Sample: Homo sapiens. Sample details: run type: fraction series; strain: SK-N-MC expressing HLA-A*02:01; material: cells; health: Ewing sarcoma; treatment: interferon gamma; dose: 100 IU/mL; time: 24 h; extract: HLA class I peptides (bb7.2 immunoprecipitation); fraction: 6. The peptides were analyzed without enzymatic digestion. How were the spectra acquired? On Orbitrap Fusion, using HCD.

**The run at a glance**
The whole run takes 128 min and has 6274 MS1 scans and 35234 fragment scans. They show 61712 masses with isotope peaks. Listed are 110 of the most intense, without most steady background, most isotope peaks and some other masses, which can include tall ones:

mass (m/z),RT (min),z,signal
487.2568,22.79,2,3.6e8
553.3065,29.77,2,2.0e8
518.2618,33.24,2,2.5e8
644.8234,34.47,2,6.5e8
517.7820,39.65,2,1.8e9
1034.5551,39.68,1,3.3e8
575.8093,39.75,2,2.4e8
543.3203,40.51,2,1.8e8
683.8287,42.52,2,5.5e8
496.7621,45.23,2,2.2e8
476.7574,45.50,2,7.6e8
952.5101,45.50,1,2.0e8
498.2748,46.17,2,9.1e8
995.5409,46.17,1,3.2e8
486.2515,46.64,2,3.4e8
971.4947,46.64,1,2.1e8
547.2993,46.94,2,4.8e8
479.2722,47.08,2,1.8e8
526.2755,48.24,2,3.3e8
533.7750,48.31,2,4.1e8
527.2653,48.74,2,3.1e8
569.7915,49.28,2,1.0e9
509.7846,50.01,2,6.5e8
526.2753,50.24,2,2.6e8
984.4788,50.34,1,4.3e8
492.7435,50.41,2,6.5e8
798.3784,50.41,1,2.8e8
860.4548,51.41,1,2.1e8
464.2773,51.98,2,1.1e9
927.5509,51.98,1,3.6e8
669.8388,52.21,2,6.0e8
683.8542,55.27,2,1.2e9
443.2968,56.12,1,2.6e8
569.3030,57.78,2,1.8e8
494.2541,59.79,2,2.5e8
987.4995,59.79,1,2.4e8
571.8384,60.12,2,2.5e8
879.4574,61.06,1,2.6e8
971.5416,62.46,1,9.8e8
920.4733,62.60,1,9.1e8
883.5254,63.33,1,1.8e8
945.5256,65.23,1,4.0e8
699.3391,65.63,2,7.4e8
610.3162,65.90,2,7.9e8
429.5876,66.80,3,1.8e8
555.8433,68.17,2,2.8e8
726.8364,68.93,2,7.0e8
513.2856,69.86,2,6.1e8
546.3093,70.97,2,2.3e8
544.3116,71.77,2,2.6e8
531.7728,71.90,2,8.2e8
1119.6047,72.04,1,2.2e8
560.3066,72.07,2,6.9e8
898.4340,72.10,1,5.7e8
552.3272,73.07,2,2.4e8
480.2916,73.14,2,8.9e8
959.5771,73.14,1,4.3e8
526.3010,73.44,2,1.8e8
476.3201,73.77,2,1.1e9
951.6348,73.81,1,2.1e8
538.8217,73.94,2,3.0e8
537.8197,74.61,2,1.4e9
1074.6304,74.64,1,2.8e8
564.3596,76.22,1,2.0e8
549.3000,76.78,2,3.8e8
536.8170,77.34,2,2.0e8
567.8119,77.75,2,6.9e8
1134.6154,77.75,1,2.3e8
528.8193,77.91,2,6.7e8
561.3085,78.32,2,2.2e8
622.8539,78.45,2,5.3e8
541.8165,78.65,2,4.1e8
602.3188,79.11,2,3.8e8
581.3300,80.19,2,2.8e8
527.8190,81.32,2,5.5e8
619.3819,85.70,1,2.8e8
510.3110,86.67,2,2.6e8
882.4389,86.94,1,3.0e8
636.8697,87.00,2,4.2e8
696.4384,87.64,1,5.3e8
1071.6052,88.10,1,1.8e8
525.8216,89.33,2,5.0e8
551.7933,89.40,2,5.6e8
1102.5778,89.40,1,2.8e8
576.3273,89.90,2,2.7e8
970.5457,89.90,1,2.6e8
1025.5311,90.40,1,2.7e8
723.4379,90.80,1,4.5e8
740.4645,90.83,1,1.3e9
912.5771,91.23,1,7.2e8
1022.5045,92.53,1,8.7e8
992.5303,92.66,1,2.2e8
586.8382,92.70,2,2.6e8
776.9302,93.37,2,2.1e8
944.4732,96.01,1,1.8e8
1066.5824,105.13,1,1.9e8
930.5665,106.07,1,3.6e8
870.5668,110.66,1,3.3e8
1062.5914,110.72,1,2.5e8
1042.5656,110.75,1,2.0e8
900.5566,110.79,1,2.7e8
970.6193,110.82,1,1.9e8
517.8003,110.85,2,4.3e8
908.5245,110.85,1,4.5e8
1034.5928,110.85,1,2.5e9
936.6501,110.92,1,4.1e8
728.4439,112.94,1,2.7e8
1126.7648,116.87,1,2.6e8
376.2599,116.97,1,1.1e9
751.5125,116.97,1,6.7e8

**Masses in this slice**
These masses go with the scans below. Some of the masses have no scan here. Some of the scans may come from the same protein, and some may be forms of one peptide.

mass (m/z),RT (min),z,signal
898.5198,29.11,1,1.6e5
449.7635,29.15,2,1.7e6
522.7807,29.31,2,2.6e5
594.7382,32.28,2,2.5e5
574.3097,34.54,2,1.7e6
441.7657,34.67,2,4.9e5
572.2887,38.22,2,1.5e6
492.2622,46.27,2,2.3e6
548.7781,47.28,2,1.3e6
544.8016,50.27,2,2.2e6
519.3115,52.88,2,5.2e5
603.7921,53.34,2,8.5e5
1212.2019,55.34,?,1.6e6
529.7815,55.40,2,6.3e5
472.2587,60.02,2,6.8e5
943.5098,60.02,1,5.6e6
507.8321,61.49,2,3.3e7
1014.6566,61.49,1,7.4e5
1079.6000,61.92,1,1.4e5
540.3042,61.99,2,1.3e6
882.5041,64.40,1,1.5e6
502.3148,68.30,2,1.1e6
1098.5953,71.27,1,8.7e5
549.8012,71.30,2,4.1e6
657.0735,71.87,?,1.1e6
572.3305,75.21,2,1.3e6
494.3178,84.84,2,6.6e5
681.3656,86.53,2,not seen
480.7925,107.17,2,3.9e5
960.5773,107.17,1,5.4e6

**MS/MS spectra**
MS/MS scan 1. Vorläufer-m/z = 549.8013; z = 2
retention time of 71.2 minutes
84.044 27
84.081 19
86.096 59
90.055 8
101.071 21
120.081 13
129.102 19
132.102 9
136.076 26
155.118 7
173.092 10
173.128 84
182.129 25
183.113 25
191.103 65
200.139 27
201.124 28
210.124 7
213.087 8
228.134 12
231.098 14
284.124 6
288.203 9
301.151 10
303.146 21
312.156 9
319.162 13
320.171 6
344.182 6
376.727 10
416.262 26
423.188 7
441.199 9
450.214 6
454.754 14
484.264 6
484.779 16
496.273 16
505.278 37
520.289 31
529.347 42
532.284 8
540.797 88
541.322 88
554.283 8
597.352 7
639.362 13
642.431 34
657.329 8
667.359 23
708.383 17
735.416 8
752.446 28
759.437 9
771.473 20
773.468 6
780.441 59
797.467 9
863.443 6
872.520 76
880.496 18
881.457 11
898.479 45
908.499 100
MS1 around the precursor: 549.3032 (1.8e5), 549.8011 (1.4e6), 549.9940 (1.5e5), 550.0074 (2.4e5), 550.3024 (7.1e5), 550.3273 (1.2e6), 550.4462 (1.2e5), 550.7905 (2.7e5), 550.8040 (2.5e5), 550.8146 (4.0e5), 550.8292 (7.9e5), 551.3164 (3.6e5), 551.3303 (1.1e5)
Putative peptide: SLYRFLQTA [99%]
Interpreted peaks:
y(1)	90.055
y(2)	191.103
y(3)	319.162
y(6)	735.416
y(7)	898.479
b(2)	201.124
b(4)	520.289
b(5)	667.359
b(6)	780.441
b(7)	908.499
b(7)²⁺	454.754
b(8)²⁺	505.278
y(2)-H2O	173.092
y(3)-H2O	301.151
y(7)-NH3	881.457
b(2)-H2O	183.113
b(8)-H2O²⁺	496.273
a(2)	173.128
a(5)	639.362
a(6)	752.446
precursor-H2O²⁺	540.797
int. YR	320.171
imm. Q-NH3	84.044
imm. L/I	86.096
imm. Q	101.071
imm. F	120.081
imm. Y	136.076

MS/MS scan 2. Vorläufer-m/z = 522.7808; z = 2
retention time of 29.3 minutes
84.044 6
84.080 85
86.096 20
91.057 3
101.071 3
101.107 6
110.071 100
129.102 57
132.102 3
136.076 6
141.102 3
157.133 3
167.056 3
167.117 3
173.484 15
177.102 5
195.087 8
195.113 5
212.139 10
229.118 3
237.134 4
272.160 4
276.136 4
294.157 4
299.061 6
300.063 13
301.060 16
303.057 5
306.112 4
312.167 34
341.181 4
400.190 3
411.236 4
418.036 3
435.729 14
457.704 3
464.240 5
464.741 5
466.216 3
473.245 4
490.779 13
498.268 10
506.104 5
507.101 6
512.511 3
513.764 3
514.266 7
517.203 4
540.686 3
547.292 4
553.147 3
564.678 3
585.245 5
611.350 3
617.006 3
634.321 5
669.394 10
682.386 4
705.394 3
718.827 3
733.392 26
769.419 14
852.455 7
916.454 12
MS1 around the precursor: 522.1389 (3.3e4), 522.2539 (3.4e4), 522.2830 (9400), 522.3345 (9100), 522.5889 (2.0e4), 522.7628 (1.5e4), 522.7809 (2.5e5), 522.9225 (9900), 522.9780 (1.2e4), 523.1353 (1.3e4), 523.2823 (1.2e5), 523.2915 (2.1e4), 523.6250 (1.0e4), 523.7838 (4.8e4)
Putative peptide: KM[Oxidation]SAISVHGV [99%]
Interpreted peaks:
y(3)	312.167
y(4)	411.236
y(5)	498.268
y(6)	611.350
y(7)	682.386
y(8)	769.419
y(9)	916.454
b(2)	276.136
b(5)	547.292
b(6)	634.321
b(7)	733.392
b(8)²⁺	435.729
b(9)²⁺	464.240
y(3)-H2O	294.157
y(9)-CH4SO	852.455
b(2)-CH4SO	212.139
b(7)-CH4SO	669.394
a(1)	101.107
a(7)	705.394
precursor-CH4SO²⁺	490.779
precursor-NH3²⁺	514.266
int. HG	195.087
int. VH	237.134
int. SAI	272.160
int. M[Oxidation]SA	306.112
imm. K-NH3	84.080
imm. L/I	86.096
imm. H	110.071
b(9)²⁺ M+1	464.741

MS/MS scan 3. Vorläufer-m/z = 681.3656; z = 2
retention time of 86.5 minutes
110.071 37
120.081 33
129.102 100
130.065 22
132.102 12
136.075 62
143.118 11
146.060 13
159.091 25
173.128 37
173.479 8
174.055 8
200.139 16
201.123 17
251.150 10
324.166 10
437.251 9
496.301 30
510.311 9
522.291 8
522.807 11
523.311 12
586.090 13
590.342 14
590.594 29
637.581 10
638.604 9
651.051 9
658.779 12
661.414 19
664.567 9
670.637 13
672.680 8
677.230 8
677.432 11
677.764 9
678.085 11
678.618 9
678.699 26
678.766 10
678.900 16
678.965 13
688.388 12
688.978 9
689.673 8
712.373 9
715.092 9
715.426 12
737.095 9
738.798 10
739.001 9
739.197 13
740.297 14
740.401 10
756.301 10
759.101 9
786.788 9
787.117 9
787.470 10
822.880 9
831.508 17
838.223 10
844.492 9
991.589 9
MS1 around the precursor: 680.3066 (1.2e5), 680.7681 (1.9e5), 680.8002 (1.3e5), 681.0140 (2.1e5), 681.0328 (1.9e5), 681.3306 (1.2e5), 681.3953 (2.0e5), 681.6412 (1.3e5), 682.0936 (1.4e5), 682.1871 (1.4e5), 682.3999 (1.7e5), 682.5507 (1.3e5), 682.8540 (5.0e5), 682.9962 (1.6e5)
Putative peptide: unidentified

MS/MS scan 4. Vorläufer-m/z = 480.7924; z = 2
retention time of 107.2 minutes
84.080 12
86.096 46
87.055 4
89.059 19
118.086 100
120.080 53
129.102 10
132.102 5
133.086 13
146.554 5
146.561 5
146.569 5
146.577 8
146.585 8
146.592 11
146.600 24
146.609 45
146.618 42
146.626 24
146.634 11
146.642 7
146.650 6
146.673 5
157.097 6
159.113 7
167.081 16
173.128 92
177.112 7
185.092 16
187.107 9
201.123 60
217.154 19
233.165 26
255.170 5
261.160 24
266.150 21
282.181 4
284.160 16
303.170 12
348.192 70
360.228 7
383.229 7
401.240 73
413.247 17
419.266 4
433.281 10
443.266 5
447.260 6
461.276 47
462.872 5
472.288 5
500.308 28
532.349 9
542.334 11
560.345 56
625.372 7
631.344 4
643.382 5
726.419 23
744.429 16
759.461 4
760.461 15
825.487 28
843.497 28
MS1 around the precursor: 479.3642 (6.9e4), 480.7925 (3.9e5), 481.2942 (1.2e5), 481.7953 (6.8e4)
Putative peptide: SLFIVPSVV [99%]
Interpreted peaks:
y(1)	118.086
y(2)	217.154
y(4)	401.240
y(5)	500.308
y(7)	760.461
b(2)	201.123
b(3)	348.192
b(4)	461.276
b(5)	560.345
b(7)	744.429
b(8)	843.497
y(4)-H2O	383.229
b(4)-H2O	443.266
b(5)-H2O	542.334
b(7)-H2O	726.419
b(8)-H2O	825.487
a(2)	173.128
a(4)	433.281
a(5)	532.349
int. PS-CO	157.097
int. SV-CO	159.113
int. PS-H2O	167.081
int. PS	185.092
int. SV	187.107
int. LF-CO	233.165
int. LF	261.160
int. VPS-H2O	266.150
int. VPS	284.160
int. FIV	360.228
imm. L/I	86.096
imm. F	120.080

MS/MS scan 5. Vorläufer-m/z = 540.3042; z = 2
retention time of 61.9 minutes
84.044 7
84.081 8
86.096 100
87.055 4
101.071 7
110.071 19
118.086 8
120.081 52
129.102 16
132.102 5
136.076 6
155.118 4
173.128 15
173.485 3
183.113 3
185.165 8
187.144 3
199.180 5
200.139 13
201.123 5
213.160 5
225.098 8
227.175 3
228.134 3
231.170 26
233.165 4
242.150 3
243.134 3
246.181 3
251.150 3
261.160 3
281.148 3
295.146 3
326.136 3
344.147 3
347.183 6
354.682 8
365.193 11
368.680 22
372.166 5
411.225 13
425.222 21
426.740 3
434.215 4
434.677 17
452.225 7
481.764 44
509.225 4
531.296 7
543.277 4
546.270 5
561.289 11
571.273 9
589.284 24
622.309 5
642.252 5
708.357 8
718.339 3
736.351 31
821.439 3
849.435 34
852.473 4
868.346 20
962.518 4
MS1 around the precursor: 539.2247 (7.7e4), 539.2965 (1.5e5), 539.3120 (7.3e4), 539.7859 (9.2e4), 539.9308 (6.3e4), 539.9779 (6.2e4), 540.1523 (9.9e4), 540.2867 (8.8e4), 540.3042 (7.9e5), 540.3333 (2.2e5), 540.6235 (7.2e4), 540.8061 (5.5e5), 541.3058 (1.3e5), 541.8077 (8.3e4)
Putative peptide: NLHSHFILV [99%]
Interpreted peaks:
y(1)	118.086
y(2)	231.170
y(7)	852.473
y(7)²⁺	426.740
b(2)	228.134
b(3)	365.193
b(4)	452.225
b(5)	589.284
b(5)²⁺	295.146
b(6)	736.351
b(6)²⁺	368.680
b(7)	849.435
b(7)²⁺	425.222
b(8)	962.518
b(8)²⁺	481.764
y(2)-H2O	213.160
b(3)-H2O	347.183
b(4)-H2O	434.215
b(5)-H2O	571.273
b(6)-H2O	718.339
a(1)	87.055
a(2)	200.139
a(5)	561.289
a(6)	708.357
a(7)	821.439
precursor-H2O²⁺	531.296
int. IL-CO	199.180
int. HS	225.098
int. IL	227.175
int. FI-CO	233.165
int. LH	251.150
int. FI	261.160
int. SHF	372.166
int. HSHF	509.225
imm. L/I	86.096
imm. H	110.071
imm. F	120.081

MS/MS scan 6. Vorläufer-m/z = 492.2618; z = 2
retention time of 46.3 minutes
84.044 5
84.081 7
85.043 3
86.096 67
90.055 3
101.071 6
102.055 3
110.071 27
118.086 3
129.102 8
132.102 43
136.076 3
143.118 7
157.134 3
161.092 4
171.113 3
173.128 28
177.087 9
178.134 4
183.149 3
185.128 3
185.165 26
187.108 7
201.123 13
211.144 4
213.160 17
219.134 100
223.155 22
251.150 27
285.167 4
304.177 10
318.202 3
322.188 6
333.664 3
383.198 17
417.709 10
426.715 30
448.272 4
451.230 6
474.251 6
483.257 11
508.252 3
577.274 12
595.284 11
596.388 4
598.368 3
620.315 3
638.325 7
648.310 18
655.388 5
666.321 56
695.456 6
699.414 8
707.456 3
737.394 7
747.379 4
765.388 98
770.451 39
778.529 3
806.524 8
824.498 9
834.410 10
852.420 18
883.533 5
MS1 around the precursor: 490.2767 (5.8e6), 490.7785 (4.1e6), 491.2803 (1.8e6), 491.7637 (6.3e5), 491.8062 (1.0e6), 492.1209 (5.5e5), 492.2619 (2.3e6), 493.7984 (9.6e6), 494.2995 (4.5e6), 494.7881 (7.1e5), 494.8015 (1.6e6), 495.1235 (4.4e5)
Putative peptide: HLAEGSAVSL [99%]
Interpreted peaks:
y(1)	132.102
y(2)	219.134
y(3)	318.202
b(2)	251.150
b(3)	322.188
b(4)	451.230
b(5)	508.252
b(6)	595.284
b(7)	666.321
b(7)²⁺	333.664
b(8)	765.388
b(8)²⁺	383.198
b(9)	852.420
b(9)²⁺	426.715
y(2)-H2O	201.123
b(3)-H2O	304.177
b(6)-H2O	577.274
b(7)-H2O	648.310
b(8)-H2O	747.379
b(9)-H2O	834.410
b(9)-H2O²⁺	417.709
a(2)	223.155
a(7)	638.325
a(8)	737.394
precursor-H2O²⁺	483.257
int. AV-CO	143.118
int. LA-CO	157.134
int. AV	171.113
int. LA	185.128
int. VS	187.108
imm. E-H2O	84.044
imm. L/I	86.096
imm. E	102.055
imm. H	110.071
Likely interfering peptide: VLAGRPLVSA, 2+, precursor 491.81. Ions: y(1) 90.055, y(2) 177.087, b(2) 213.160, y(7) 699.414, b(7) 707.456, y(8) 770.451, b(8) 806.524, y(9) 883.533

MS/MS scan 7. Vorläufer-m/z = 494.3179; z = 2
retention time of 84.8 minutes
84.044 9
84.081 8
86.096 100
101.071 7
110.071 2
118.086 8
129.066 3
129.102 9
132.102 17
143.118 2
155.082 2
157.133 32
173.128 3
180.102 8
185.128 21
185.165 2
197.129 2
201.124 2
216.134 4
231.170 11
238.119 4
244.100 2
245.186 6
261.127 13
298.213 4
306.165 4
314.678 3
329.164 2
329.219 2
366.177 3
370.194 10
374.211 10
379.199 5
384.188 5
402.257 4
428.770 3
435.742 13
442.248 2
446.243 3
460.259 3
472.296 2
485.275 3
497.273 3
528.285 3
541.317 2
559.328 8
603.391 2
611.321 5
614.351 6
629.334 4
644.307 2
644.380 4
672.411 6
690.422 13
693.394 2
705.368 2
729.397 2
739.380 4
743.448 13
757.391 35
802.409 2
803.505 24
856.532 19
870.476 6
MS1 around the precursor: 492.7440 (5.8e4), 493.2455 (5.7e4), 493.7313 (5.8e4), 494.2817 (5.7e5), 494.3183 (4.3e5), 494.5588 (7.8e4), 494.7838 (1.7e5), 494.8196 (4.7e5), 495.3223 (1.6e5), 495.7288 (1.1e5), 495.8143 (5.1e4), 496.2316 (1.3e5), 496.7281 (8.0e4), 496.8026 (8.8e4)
Putative peptide: ALLSKMVLI [99%]
Interpreted peaks:
y(1)	132.102
y(2)	245.186
y(5)	603.391
y(6)	690.422
y(7)	803.505
y(7)²⁺	402.257
b(2)	185.128
b(3)	298.213
b(6)	644.380
b(7)	743.448
b(8)	856.532
b(8)²⁺	428.770
y(6)-H2O	672.411
a(2)	157.133
int. LS-CO	173.128
int. LS	201.124
int. SK	216.134
int. LSK	329.219
int. SKMV	446.243
int. LSKM	460.259
int. KMVL	472.296
imm. K-NH3	84.081
imm. L/I	86.096

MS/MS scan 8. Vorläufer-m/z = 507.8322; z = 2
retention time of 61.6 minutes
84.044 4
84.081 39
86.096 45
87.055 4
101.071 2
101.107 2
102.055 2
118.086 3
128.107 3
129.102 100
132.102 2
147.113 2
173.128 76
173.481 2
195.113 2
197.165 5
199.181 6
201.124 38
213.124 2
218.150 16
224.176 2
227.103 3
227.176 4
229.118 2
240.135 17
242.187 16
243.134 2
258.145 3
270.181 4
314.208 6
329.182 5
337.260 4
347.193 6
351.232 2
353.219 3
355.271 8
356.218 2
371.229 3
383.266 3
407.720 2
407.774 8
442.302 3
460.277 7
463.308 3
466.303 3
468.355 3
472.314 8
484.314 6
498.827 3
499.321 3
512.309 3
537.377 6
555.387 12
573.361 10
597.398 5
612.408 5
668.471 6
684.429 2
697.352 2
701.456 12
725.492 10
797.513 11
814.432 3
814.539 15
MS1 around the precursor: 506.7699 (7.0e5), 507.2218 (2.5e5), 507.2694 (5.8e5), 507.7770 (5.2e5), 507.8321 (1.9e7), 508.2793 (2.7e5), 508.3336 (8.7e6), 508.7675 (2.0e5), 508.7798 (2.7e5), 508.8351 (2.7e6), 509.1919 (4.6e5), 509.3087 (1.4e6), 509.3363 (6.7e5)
Putative peptide: SLLKIIEKA [99%]
Interpreted peaks:
y(2)	218.150
y(3)	347.193
y(4)	460.277
y(5)	573.361
y(6)	701.456
y(6)²⁺	351.232
y(7)	814.539
y(7)²⁺	407.774
b(2)	201.124
b(3)	314.208
b(4)	442.302
b(5)	555.387
b(6)	668.471
b(7)	797.513
b(8)²⁺	463.308
y(3)-H2O	329.182
y(6)-NH3	684.429
b(5)-H2O	537.377
a(2)	173.128
precursor-H2O²⁺	498.827
precursor-NH3²⁺	499.321
int. LL-CO	199.181
int. LL	227.176
int. EK-H2O	240.135
int. LK	242.187
int. IE	243.134
int. EK	258.145
int. IEK-H2O	353.219
int. LLK	355.271
int. IIE	356.218
int. IEK	371.229
int. LLKI	468.355
int. KIIE	484.314
imm. E-H2O	84.044
imm. K-NH3	84.081
imm. L/I	86.096
imm. K	101.107
imm. E	102.055

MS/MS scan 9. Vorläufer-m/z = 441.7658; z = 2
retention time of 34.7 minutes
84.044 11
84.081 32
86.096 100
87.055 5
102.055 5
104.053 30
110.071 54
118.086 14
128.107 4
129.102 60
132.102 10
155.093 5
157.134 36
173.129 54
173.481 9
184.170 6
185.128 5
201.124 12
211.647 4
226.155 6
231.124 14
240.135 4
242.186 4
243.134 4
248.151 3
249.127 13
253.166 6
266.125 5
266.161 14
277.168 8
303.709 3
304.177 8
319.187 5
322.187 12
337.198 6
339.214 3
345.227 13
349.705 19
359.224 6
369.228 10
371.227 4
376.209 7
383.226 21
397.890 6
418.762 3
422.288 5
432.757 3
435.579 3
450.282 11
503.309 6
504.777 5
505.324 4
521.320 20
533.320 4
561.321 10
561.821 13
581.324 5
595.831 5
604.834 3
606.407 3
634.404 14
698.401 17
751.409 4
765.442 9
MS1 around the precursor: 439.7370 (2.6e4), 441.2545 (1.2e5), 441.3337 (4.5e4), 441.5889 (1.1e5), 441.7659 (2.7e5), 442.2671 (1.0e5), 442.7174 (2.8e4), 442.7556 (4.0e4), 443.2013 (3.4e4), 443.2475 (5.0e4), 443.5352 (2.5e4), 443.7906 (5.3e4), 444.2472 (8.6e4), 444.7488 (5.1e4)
Putative peptide: ALHKAIMV [90%]
Interpreted peaks:
y(1)	118.086
y(2)	249.127
y(6)	698.401
y(6)²⁺	349.705
b(2)	185.128
b(3)	322.187
b(4)	450.282
b(5)	521.320
b(6)	634.404
b(7)	765.442
b(7)²⁺	383.226
b(3)-H2O	304.177
b(5)-H2O	503.309
a(2)	157.134
a(4)	422.288
a(6)	606.407
precursor-H2O²⁺	432.757
int. HK	266.161
int. HKA	337.198
imm. K-NH3	84.081
imm. L/I	86.096
imm. M	104.053
imm. H	110.071

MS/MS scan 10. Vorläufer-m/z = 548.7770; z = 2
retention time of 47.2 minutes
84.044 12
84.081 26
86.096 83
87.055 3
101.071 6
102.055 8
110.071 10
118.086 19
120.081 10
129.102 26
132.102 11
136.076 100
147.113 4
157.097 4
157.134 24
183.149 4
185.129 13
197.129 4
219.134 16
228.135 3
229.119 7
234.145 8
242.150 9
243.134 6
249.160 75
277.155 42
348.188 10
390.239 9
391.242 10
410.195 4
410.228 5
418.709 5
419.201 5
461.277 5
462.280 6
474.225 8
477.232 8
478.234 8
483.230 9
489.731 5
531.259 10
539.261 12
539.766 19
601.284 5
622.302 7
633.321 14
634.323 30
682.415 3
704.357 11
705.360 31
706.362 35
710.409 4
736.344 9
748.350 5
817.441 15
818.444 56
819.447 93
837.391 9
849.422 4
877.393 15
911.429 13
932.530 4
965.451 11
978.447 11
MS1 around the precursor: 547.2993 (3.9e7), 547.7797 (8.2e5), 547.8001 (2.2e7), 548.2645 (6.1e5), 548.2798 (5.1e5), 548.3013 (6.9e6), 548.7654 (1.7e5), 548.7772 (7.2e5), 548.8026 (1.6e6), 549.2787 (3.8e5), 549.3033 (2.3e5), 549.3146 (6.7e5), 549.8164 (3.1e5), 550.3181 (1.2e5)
Putative peptide: KLCNYNTQL [95%]
Interpreted peaks:
y(1)	132.102
b(5)	622.302
b(6)	736.344
b(7)	837.391
b(7)²⁺	419.201
b(8)	965.451
b(8)²⁺	483.230
y(2)-H2O	242.150
y(2)-NH3	243.134
b(7)-H2O²⁺	410.195
b(8)-H2O²⁺	474.225
precursor-H2O²⁺	539.766
imm. Q-NH3	84.044
imm. K-NH3	84.081
imm. L/I	86.096
imm. N	87.055
imm. Q	101.071
imm. Y	136.076

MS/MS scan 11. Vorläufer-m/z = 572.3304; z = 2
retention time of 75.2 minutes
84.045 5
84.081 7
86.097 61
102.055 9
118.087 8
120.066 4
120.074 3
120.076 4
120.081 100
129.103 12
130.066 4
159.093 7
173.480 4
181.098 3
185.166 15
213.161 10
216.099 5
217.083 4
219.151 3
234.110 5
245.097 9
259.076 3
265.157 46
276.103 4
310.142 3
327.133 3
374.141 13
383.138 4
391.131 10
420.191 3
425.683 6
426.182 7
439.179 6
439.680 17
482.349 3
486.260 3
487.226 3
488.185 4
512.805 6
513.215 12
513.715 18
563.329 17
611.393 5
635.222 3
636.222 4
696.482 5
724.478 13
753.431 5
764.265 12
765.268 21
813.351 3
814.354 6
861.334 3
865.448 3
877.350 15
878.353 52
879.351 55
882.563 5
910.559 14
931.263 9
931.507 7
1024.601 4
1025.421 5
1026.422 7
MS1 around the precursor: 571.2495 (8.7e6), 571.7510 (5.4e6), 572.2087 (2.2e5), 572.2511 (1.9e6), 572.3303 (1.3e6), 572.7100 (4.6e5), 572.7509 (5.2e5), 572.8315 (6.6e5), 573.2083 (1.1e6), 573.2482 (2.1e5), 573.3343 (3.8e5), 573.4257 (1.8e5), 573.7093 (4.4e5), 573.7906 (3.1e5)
Putative peptide: VLIRELWNT [99%]
Interpreted peaks:
y(1)	120.066
y(2)	234.110
y(3)	420.191
y(7)	931.507
b(2)	213.161
b(4)	482.349
b(5)	611.393
b(6)	724.478
b(7)	910.559
b(8)	1024.601
b(8)²⁺	512.805
y(1)-H2O	102.055
y(2)-H2O	216.099
y(2)-NH3	217.083
a(2)	185.166
a(6)	696.482
a(7)	882.563
precursor-H2O²⁺	563.329
imm. E-H2O	84.045
imm. L/I	86.097
imm. W	159.093

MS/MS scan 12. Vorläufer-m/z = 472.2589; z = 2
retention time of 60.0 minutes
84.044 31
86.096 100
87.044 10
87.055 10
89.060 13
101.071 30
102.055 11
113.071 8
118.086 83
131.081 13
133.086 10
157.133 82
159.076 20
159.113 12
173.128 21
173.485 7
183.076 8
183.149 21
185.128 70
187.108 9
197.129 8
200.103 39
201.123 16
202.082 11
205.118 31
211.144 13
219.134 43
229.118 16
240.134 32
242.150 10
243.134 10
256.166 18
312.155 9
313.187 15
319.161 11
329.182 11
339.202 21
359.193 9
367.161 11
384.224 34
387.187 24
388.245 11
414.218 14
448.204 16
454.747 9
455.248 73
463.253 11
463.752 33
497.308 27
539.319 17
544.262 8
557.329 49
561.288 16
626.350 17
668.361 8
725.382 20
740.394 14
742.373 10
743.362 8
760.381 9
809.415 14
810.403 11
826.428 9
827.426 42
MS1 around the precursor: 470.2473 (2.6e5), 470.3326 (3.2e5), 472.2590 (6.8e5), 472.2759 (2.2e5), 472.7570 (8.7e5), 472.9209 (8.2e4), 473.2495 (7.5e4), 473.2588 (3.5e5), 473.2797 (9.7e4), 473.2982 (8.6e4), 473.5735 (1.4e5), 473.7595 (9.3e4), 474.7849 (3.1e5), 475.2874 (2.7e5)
Putative peptide: GTVEPLQTV [98%]
Interpreted peaks:
y(1)	118.086
y(2)	219.134
y(5)	557.329
b(2)	159.076
b(4)	387.187
b(7)	725.382
b(8)	826.428
y(2)-H2O	201.123
y(3)-H2O	329.182
y(5)-H2O	539.319
y(6)-H2O	668.361
b(3)-H2O	240.134
a(2)	131.081
a(4)	359.193
precursor-H2O²⁺	463.253
int. PLQ	339.202
imm. E-H2O	84.044
imm. L/I	86.096
imm. Q	101.071
imm. E	102.055

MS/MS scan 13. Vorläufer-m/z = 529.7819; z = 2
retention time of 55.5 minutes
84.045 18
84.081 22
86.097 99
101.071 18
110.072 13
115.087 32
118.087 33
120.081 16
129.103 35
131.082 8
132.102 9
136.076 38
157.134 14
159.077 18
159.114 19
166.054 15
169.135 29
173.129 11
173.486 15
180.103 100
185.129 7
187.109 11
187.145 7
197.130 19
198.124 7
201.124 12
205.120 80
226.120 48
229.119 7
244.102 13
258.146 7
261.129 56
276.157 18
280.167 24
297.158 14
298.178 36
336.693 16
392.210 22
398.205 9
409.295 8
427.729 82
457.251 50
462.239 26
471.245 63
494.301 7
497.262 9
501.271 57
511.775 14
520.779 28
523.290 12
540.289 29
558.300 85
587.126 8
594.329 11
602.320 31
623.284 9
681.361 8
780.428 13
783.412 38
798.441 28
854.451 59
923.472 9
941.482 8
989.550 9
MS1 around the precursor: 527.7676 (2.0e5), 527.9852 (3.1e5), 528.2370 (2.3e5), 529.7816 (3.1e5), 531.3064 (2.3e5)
Putative peptide: LM[Oxidation]PVTPQASV [99%]
Interpreted peaks:
y(1)	118.087
y(2)	205.120
y(3)	276.157
y(5)	501.271
y(6)	602.320
y(8)	798.441
b(2)	261.129
b(4)	457.251
b(5)	558.300
b(7)	783.412
b(8)	854.451
b(9)	941.482
y(2)-H2O	187.109
y(3)-H2O	258.146
y(8)-H2O	780.428
b(2)-CH4SO	197.130
b(5)-CH4SO	494.301
b(5)-H2O	540.289
b(9)-H2O	923.472
precursor-H2O²⁺	520.779
int. AS-CO	131.082
int. AS	159.077
int. VT-CO	173.129
int. PQ-CO	198.124
int. VT	201.124
int. PQ	226.120
int. PVT-H2O	280.167
int. PQA	297.158
int. PVT	298.178
int. TPQA	398.205
int. PVTPQ	523.290
int. PVTPQA	594.329
imm. Q-NH3	84.045
imm. L/I	86.097
imm. Q	101.071

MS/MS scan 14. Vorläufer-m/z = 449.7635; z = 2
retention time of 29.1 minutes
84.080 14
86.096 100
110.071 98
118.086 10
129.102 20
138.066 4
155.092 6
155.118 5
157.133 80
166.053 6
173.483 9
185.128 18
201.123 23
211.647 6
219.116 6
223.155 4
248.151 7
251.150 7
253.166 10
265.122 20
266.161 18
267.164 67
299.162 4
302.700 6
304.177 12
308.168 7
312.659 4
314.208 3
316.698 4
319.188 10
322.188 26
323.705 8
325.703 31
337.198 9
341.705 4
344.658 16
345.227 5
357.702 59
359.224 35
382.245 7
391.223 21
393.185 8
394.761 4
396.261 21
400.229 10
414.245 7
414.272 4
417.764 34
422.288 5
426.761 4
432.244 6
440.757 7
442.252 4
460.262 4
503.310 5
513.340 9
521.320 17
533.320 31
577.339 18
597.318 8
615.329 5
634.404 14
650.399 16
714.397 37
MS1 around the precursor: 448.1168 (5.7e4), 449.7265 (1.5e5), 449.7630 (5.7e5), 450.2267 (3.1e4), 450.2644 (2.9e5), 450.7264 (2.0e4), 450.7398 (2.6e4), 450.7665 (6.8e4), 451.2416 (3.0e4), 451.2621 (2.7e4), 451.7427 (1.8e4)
Relative to scan 9, the neutral mass is about 16.00 Da heavier. The peaks in common include scan 9's b(2), b(3), b(5), b(6) and y(1). Moved by the same mass, divided by the ion's charge: that scan's b(7)²⁺ to 391.223, y(2) to 265.122, y(6) to 714.397, y(6)²⁺ to 357.702.
Putative peptide: ALHKAIM[Oxidation]V [95%]
Interpreted peaks:
y(1)	118.086
y(2)	265.122
y(5)	577.339
y(6)	714.397
y(6)²⁺	357.702
y(7)²⁺	414.245
b(2)	185.128
b(3)	322.188
b(5)	521.320
b(6)	634.404
b(7)²⁺	391.223
y(2)-CH4SO	201.123
y(3)-CH4SO	314.208
y(5)-CH4SO	513.340
y(6)-CH4SO	650.399
y(6)-CH4SO²⁺	325.703
y(7)-CH4SO²⁺	382.245
b(3)-H2O	304.177
b(5)-H2O	503.310
a(2)	157.133
precursor-CH4SO²⁺	417.764
precursor-H2O²⁺	440.757
int. LH-CO	223.155
int. LH	251.150
int. HK	266.161
int. HKA	337.198
int. KAIM[Oxidation]	460.262
imm. K-NH3	84.080
imm. L/I	86.096
imm. H	110.071

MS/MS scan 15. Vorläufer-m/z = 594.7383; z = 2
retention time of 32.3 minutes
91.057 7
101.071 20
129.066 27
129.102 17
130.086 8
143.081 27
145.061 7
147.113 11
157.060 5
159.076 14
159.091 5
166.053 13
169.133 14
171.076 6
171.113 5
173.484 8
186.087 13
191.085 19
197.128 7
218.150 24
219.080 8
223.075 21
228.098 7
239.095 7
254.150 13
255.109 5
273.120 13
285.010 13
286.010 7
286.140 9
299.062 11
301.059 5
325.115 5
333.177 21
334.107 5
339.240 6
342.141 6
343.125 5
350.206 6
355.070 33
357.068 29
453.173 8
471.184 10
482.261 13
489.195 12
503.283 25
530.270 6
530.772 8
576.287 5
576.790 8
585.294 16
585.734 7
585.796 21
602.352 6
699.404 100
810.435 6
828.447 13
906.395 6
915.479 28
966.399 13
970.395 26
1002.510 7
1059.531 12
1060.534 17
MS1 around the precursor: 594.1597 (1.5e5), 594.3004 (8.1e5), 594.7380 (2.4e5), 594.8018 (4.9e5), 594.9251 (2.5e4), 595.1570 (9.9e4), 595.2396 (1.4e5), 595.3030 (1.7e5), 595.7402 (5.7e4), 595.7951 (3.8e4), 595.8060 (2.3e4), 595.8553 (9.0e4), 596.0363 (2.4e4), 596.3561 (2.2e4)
Putative peptide: SMDSKSSGWGM[Oxidation] [90%]
Interpreted peaks:
y(1)	166.053
y(2)	223.075
y(9)	970.395
b(2)	219.080
b(3)	334.107
b(9)	966.399
y(2)-CH4SO	159.076
y(9)-CH4SO	906.395
a(2)	191.085
precursor-H2O²⁺	585.734
imm. W	159.091

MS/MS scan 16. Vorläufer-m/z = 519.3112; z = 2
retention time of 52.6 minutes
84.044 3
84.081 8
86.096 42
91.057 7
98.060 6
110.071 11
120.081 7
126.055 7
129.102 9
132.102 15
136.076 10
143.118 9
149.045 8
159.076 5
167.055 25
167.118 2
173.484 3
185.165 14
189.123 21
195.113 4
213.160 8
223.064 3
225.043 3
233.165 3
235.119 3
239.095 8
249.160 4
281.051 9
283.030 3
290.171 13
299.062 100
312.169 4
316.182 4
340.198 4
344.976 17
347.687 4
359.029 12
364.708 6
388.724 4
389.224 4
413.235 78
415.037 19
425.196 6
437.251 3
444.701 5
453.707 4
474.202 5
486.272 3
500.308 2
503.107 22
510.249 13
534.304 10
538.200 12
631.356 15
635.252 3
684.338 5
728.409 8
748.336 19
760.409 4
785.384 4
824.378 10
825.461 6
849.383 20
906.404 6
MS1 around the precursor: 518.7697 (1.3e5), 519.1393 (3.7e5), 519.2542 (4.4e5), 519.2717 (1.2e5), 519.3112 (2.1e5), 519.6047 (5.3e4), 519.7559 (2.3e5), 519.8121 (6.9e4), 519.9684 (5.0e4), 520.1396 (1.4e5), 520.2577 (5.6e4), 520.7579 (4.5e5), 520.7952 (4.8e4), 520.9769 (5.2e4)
Putative peptide: VLPPPPPHAL [99%]
Interpreted peaks:
y(1)	132.102
y(3)	340.198
y(4)	437.251
y(5)	534.304
y(6)	631.356
y(6)²⁺	316.182
y(7)	728.409
y(7)²⁺	364.708
y(8)	825.461
y(8)²⁺	413.235
b(2)	213.160
a(2)	185.165
int. PPPPP	486.272
imm. L/I	86.096
imm. H	110.071

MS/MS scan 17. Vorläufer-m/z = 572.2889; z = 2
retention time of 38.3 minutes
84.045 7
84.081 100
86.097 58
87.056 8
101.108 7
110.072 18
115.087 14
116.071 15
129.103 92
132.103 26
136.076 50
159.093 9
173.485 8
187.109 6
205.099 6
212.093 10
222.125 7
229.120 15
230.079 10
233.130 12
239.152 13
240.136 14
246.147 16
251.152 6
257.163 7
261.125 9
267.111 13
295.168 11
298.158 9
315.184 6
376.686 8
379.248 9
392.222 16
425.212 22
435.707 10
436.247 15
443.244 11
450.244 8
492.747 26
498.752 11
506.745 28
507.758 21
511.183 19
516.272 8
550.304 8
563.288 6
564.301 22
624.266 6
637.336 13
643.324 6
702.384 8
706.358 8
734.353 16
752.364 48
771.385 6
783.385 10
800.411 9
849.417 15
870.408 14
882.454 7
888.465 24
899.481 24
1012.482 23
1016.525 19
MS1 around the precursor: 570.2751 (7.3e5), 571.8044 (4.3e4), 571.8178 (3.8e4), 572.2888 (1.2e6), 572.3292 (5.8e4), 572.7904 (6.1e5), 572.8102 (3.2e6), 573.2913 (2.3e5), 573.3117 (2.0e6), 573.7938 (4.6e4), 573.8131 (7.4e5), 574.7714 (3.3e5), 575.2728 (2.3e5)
Putative peptide: KLHEEDPYI [99%]
Interpreted peaks:
y(1)	132.103
y(2)	295.168
y(3)	392.222
b(3)	379.248
b(5)	637.336
b(6)	752.364
b(6)²⁺	376.686
b(7)	849.417
b(7)²⁺	425.212
b(8)	1012.482
b(8)²⁺	506.745
b(6)-H2O	734.353
a(1)	101.108
precursor-H2O²⁺	563.288
int. HEED	511.183
imm. E-H2O	84.045
imm. K-NH3	84.081
imm. L/I	86.097
imm. H	110.072
imm. Y	136.076

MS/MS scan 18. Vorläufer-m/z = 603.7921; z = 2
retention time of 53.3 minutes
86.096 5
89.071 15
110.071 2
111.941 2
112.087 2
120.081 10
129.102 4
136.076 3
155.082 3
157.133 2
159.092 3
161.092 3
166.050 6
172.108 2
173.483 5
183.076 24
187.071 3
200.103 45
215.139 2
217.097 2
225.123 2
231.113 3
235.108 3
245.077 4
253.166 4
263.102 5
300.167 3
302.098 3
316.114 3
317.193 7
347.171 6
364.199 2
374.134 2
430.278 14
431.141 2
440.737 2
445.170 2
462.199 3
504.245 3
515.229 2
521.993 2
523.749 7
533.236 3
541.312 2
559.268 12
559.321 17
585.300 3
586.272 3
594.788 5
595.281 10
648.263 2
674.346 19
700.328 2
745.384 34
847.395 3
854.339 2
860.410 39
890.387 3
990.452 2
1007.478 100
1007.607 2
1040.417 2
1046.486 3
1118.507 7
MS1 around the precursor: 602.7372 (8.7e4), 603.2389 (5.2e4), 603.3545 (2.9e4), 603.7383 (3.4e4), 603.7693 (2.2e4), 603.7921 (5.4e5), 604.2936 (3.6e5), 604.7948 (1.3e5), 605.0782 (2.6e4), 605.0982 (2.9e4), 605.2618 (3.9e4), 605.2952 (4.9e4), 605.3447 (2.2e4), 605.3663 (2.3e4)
Putative peptide: AQFDADELRAA [99%]
Interpreted peaks:
y(2)	161.092
y(3)	317.193
y(4)	430.278
y(5)	559.321
y(6)	674.346
y(7)	745.384
y(8)	860.410
y(9)	1007.478
y(9)²⁺	504.245
b(2)	200.103
b(3)	347.171
b(4)	462.199
b(5)	533.236
b(6)	648.263
b(8)	890.387
b(9)	1046.486
b(9)²⁺	523.749
b(10)²⁺	559.268
y(3)-NH3	300.167
y(5)-H2O	541.312
y(9)-NH3	990.452
y(10)-NH3	1118.507
b(2)-NH3	183.076
b(4)-NH3	445.170
b(5)-H2O	515.229
a(2)	172.108
precursor-H2O²⁺	594.788
precursor-NH3²⁺	595.281
int. DA	187.071
int. FD-CO	235.108
int. DE	245.077
int. FD	263.102
int. DAD	302.098
int. ADE	316.114
int. DADE	431.141
imm. L/I	86.096
imm. R-NH3	112.087
imm. F	120.081

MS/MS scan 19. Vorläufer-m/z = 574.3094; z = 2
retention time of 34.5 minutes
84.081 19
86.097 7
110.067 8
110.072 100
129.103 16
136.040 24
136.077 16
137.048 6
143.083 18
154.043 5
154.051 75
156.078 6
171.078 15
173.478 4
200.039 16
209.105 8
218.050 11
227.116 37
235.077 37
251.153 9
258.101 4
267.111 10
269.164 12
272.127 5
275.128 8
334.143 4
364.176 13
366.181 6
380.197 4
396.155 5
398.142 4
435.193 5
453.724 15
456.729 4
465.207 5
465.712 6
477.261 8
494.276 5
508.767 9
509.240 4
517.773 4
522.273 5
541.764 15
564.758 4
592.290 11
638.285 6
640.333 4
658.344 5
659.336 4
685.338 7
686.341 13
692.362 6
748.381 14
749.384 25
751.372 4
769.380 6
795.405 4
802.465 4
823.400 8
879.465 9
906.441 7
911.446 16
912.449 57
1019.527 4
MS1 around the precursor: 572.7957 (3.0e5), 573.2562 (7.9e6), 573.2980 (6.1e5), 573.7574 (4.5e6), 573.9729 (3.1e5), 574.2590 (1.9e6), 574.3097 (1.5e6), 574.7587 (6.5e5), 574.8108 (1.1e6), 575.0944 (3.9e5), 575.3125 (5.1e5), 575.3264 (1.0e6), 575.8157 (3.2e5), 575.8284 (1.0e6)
Putative peptide: KLHEEIEHL [99%]
Interpreted peaks:
y(2)	269.164
y(5)	640.333
y(6)	769.380
y(7)	906.441
y(7)²⁺	453.724
y(8)	1019.527
b(7)	879.465
b(8)²⁺	508.767
y(2)-H2O	251.153
y(3)-H2O	380.197
y(6)-H2O	751.372
int. HEE	396.155
int. LHEE	509.240
imm. K-NH3	84.081
imm. L/I	86.097
imm. H	110.072

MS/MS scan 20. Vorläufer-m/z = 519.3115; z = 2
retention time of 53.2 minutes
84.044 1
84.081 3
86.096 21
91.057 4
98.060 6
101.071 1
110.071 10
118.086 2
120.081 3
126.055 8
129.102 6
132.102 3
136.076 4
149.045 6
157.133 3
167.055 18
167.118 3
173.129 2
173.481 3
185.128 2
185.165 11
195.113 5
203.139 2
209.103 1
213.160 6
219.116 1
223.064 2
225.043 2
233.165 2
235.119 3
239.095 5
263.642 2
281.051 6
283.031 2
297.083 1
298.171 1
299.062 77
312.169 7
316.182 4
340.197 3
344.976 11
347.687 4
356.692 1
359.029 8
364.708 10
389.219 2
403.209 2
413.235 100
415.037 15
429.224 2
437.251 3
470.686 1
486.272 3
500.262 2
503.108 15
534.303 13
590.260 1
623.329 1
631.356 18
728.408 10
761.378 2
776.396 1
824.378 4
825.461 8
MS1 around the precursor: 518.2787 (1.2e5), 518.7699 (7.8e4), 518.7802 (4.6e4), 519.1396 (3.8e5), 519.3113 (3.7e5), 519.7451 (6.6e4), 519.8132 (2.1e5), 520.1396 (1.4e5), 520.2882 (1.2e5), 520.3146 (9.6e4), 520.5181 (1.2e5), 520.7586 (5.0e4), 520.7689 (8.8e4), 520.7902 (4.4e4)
The same precursor as scan 16. Shared peaks include that scan's y(4), y(5), y(6), y(6)²⁺, y(7), y(7)²⁺, y(8) and y(8)²⁺.
Putative peptide: VLPPPPPHAL [99%]
Interpreted peaks:
y(1)	132.102
y(2)	203.139
y(3)	340.197
y(4)	437.251
y(5)	534.303
y(6)	631.356
y(6)²⁺	316.182
y(7)	728.408
y(7)²⁺	364.708
y(8)	825.461
y(8)²⁺	413.235
b(2)	213.160
y(2)-H2O	185.128
a(2)	185.165
int. PP-CO	167.118
int. PP	195.113
int. HA	209.103
int. PH	235.119
int. PPPP	389.219
int. PPHA	403.209
int. PPPH	429.224
int. PPPPP	486.272
int. PPPHA	500.262
int. PPPPPH	623.329
imm. L/I	86.096
imm. H	110.071

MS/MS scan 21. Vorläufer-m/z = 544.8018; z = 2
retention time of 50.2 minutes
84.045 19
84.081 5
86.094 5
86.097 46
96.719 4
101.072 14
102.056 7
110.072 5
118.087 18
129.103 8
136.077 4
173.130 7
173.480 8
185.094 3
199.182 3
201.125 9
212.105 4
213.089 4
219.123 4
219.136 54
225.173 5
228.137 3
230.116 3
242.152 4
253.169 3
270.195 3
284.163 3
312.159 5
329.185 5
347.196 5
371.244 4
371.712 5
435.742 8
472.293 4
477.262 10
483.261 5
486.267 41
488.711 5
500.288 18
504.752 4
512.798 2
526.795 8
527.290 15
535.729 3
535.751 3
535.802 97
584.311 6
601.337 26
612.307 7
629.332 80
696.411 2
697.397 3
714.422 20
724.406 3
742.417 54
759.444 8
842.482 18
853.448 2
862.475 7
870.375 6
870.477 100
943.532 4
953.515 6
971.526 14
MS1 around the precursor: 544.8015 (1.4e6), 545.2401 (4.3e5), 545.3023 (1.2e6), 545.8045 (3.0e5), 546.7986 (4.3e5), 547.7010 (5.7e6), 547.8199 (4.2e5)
Putative peptide: RLTEELQTV [99%]
Interpreted peaks:
y(1)	118.087
y(2)	219.136
y(3)	347.196
b(2)	270.195
b(3)	371.244
b(4)	500.288
b(5)	629.332
b(6)	742.417
b(6)²⁺	371.712
b(7)	870.477
b(7)²⁺	435.742
b(8)	971.526
b(8)²⁺	486.267
y(2)-H2O	201.125
y(3)-H2O	329.185
b(2)-NH3	253.169
b(4)-NH3	483.261
b(5)-NH3	612.307
b(6)-H2O	724.406
b(7)-NH3	853.448
b(8)-H2O	953.515
b(8)-H2O²⁺	477.262
a(4)	472.293
a(5)	601.337
a(6)	714.422
a(7)	842.482
a(8)	943.532
precursor-H2O²⁺	535.802
int. QT-H2O	212.105
int. QT	230.116
int. LQ	242.152
imm. E-H2O	84.045
imm. L/I	86.097
imm. Q	101.072
imm. E	102.056

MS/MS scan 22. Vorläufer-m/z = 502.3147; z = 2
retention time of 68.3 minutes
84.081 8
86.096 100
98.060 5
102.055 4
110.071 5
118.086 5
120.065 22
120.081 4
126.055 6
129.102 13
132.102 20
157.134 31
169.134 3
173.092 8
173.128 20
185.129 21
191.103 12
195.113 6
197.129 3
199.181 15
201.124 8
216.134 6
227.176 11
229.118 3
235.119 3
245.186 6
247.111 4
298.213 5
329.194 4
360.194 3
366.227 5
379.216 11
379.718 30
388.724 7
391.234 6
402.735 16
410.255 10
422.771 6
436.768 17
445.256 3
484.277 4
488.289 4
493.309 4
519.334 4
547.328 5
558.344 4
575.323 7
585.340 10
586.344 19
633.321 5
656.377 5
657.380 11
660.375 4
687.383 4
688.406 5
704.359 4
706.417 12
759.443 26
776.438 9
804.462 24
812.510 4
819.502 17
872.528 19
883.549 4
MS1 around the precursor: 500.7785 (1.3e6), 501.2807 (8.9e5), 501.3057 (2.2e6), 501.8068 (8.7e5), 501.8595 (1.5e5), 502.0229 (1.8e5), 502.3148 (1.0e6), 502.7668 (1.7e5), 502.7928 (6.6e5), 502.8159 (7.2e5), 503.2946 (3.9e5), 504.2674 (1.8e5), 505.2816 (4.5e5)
Relative to scan 7, the neutral mass is about 15.99 Da heavier. Shared peaks include scan 7's b(2), b(3), y(1) and y(2). Moved by the same mass, divided by the ion's charge: that scan's b(6) to 660.375, b(7) to 759.443, b(8) to 872.528, b(8)²⁺ to 436.768, y(6) to 706.417.
Putative peptide: ALLSKM[Oxidation]VLI [98%]
Interpreted peaks:
y(1)	132.102
y(2)	245.186
y(6)	706.417
y(7)	819.502
y(7)²⁺	410.255
b(2)	185.129
b(3)	298.213
b(6)	660.375
b(7)	759.443
b(8)	872.528
b(8)²⁺	436.768
y(2)-H2O	227.176
y(6)-H2O	688.406
a(2)	157.134
precursor-H2O²⁺	493.309
int. LS-CO	173.128
int. LS	201.124
int. SK	216.134
int. M[Oxidation]V	247.111
int. M[Oxidation]VL	360.194
int. KM[Oxidation]VL	488.289
imm. K-NH3	84.081
imm. L/I	86.096

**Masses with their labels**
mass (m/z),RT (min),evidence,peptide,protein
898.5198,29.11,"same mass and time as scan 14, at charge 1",ALHKAIM[Oxidation]V,ANXA1
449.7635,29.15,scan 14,ALHKAIM[Oxidation]V,ANXA1
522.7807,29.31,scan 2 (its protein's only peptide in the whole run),KM[Oxidation]SAISVHGV,NR3C1 (rests on one peptide)
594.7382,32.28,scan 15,SMDSKSSGWGM[Oxidation],TARDBP
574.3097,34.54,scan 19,KLHEEIEHL,CCDC74A (or a close relative)
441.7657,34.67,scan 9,ALHKAIMV,ANXA1
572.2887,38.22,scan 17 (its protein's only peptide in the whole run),KLHEEDPYI,ZNF639 (rests on one peptide)
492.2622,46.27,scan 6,HLAEGSAVSL,CYP4F22
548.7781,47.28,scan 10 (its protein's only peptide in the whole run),KLCNYNTQL,ZFHX4 (rests on one peptide)
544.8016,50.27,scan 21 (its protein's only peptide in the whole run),RLTEELQTV,PODXL (rests on one peptide)
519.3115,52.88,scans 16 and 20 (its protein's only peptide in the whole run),VLPPPPPHAL,IRF2BPL (rests on one peptide)
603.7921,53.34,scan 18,AQFDADELRAA,ANXA1
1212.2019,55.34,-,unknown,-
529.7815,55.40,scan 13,LM[Oxidation]PVTPQASV,PRKD3
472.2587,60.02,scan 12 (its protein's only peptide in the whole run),GTVEPLQTV,ZBTB8OS (rests on one peptide)
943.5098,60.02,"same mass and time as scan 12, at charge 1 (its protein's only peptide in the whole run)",GTVEPLQTV,ZBTB8OS (rests on one peptide)
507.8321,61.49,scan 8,SLLKIIEKA,LTN1
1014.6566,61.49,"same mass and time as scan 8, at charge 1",SLLKIIEKA,LTN1
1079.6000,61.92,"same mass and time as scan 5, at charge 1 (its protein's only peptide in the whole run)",NLHSHFILV,TRPM7 (rests on one peptide)
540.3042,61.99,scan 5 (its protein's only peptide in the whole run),NLHSHFILV,TRPM7 (rests on one peptide)
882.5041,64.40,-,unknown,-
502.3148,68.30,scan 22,ALLSKM[Oxidation]VLI,LTN1
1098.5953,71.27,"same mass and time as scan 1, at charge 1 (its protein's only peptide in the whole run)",SLYRFLQTA,SMG9 (rests on one peptide)
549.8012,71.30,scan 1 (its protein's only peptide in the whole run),SLYRFLQTA,SMG9 (rests on one peptide)
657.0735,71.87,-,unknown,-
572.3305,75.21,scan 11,VLIRELWNT,CCDC74A (or a close relative)
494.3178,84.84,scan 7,ALLSKMVLI,LTN1
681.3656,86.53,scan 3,unknown,-
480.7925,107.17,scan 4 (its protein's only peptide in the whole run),SLFIVPSVV,KRIT1 (rests on one peptide)
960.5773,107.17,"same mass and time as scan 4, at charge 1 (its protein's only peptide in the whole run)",SLFIVPSVV,KRIT1 (rests on one peptide)

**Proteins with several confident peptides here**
- Scans 7, 8 and 22: 2 peptides of E3 ubiquitin-protein ligase listerin (LTN1, O94822). These scans cover residues 714-722 and 1002-1010 of its 1766 residues.
- Scans 9, 14 and 18: 2 peptides of Annexin A1 (ANXA1, P04083). These scans cover residues 50-57 and 116-126 of its 346 residues.
- Scans 11 and 19: 2 peptides of Coiled-coil domain-containing protein 74A (CCDC74A, Q96AQ1). These scans cover residues 70-78 and 277-285 of its 378 residues. Each could also come from a close relative.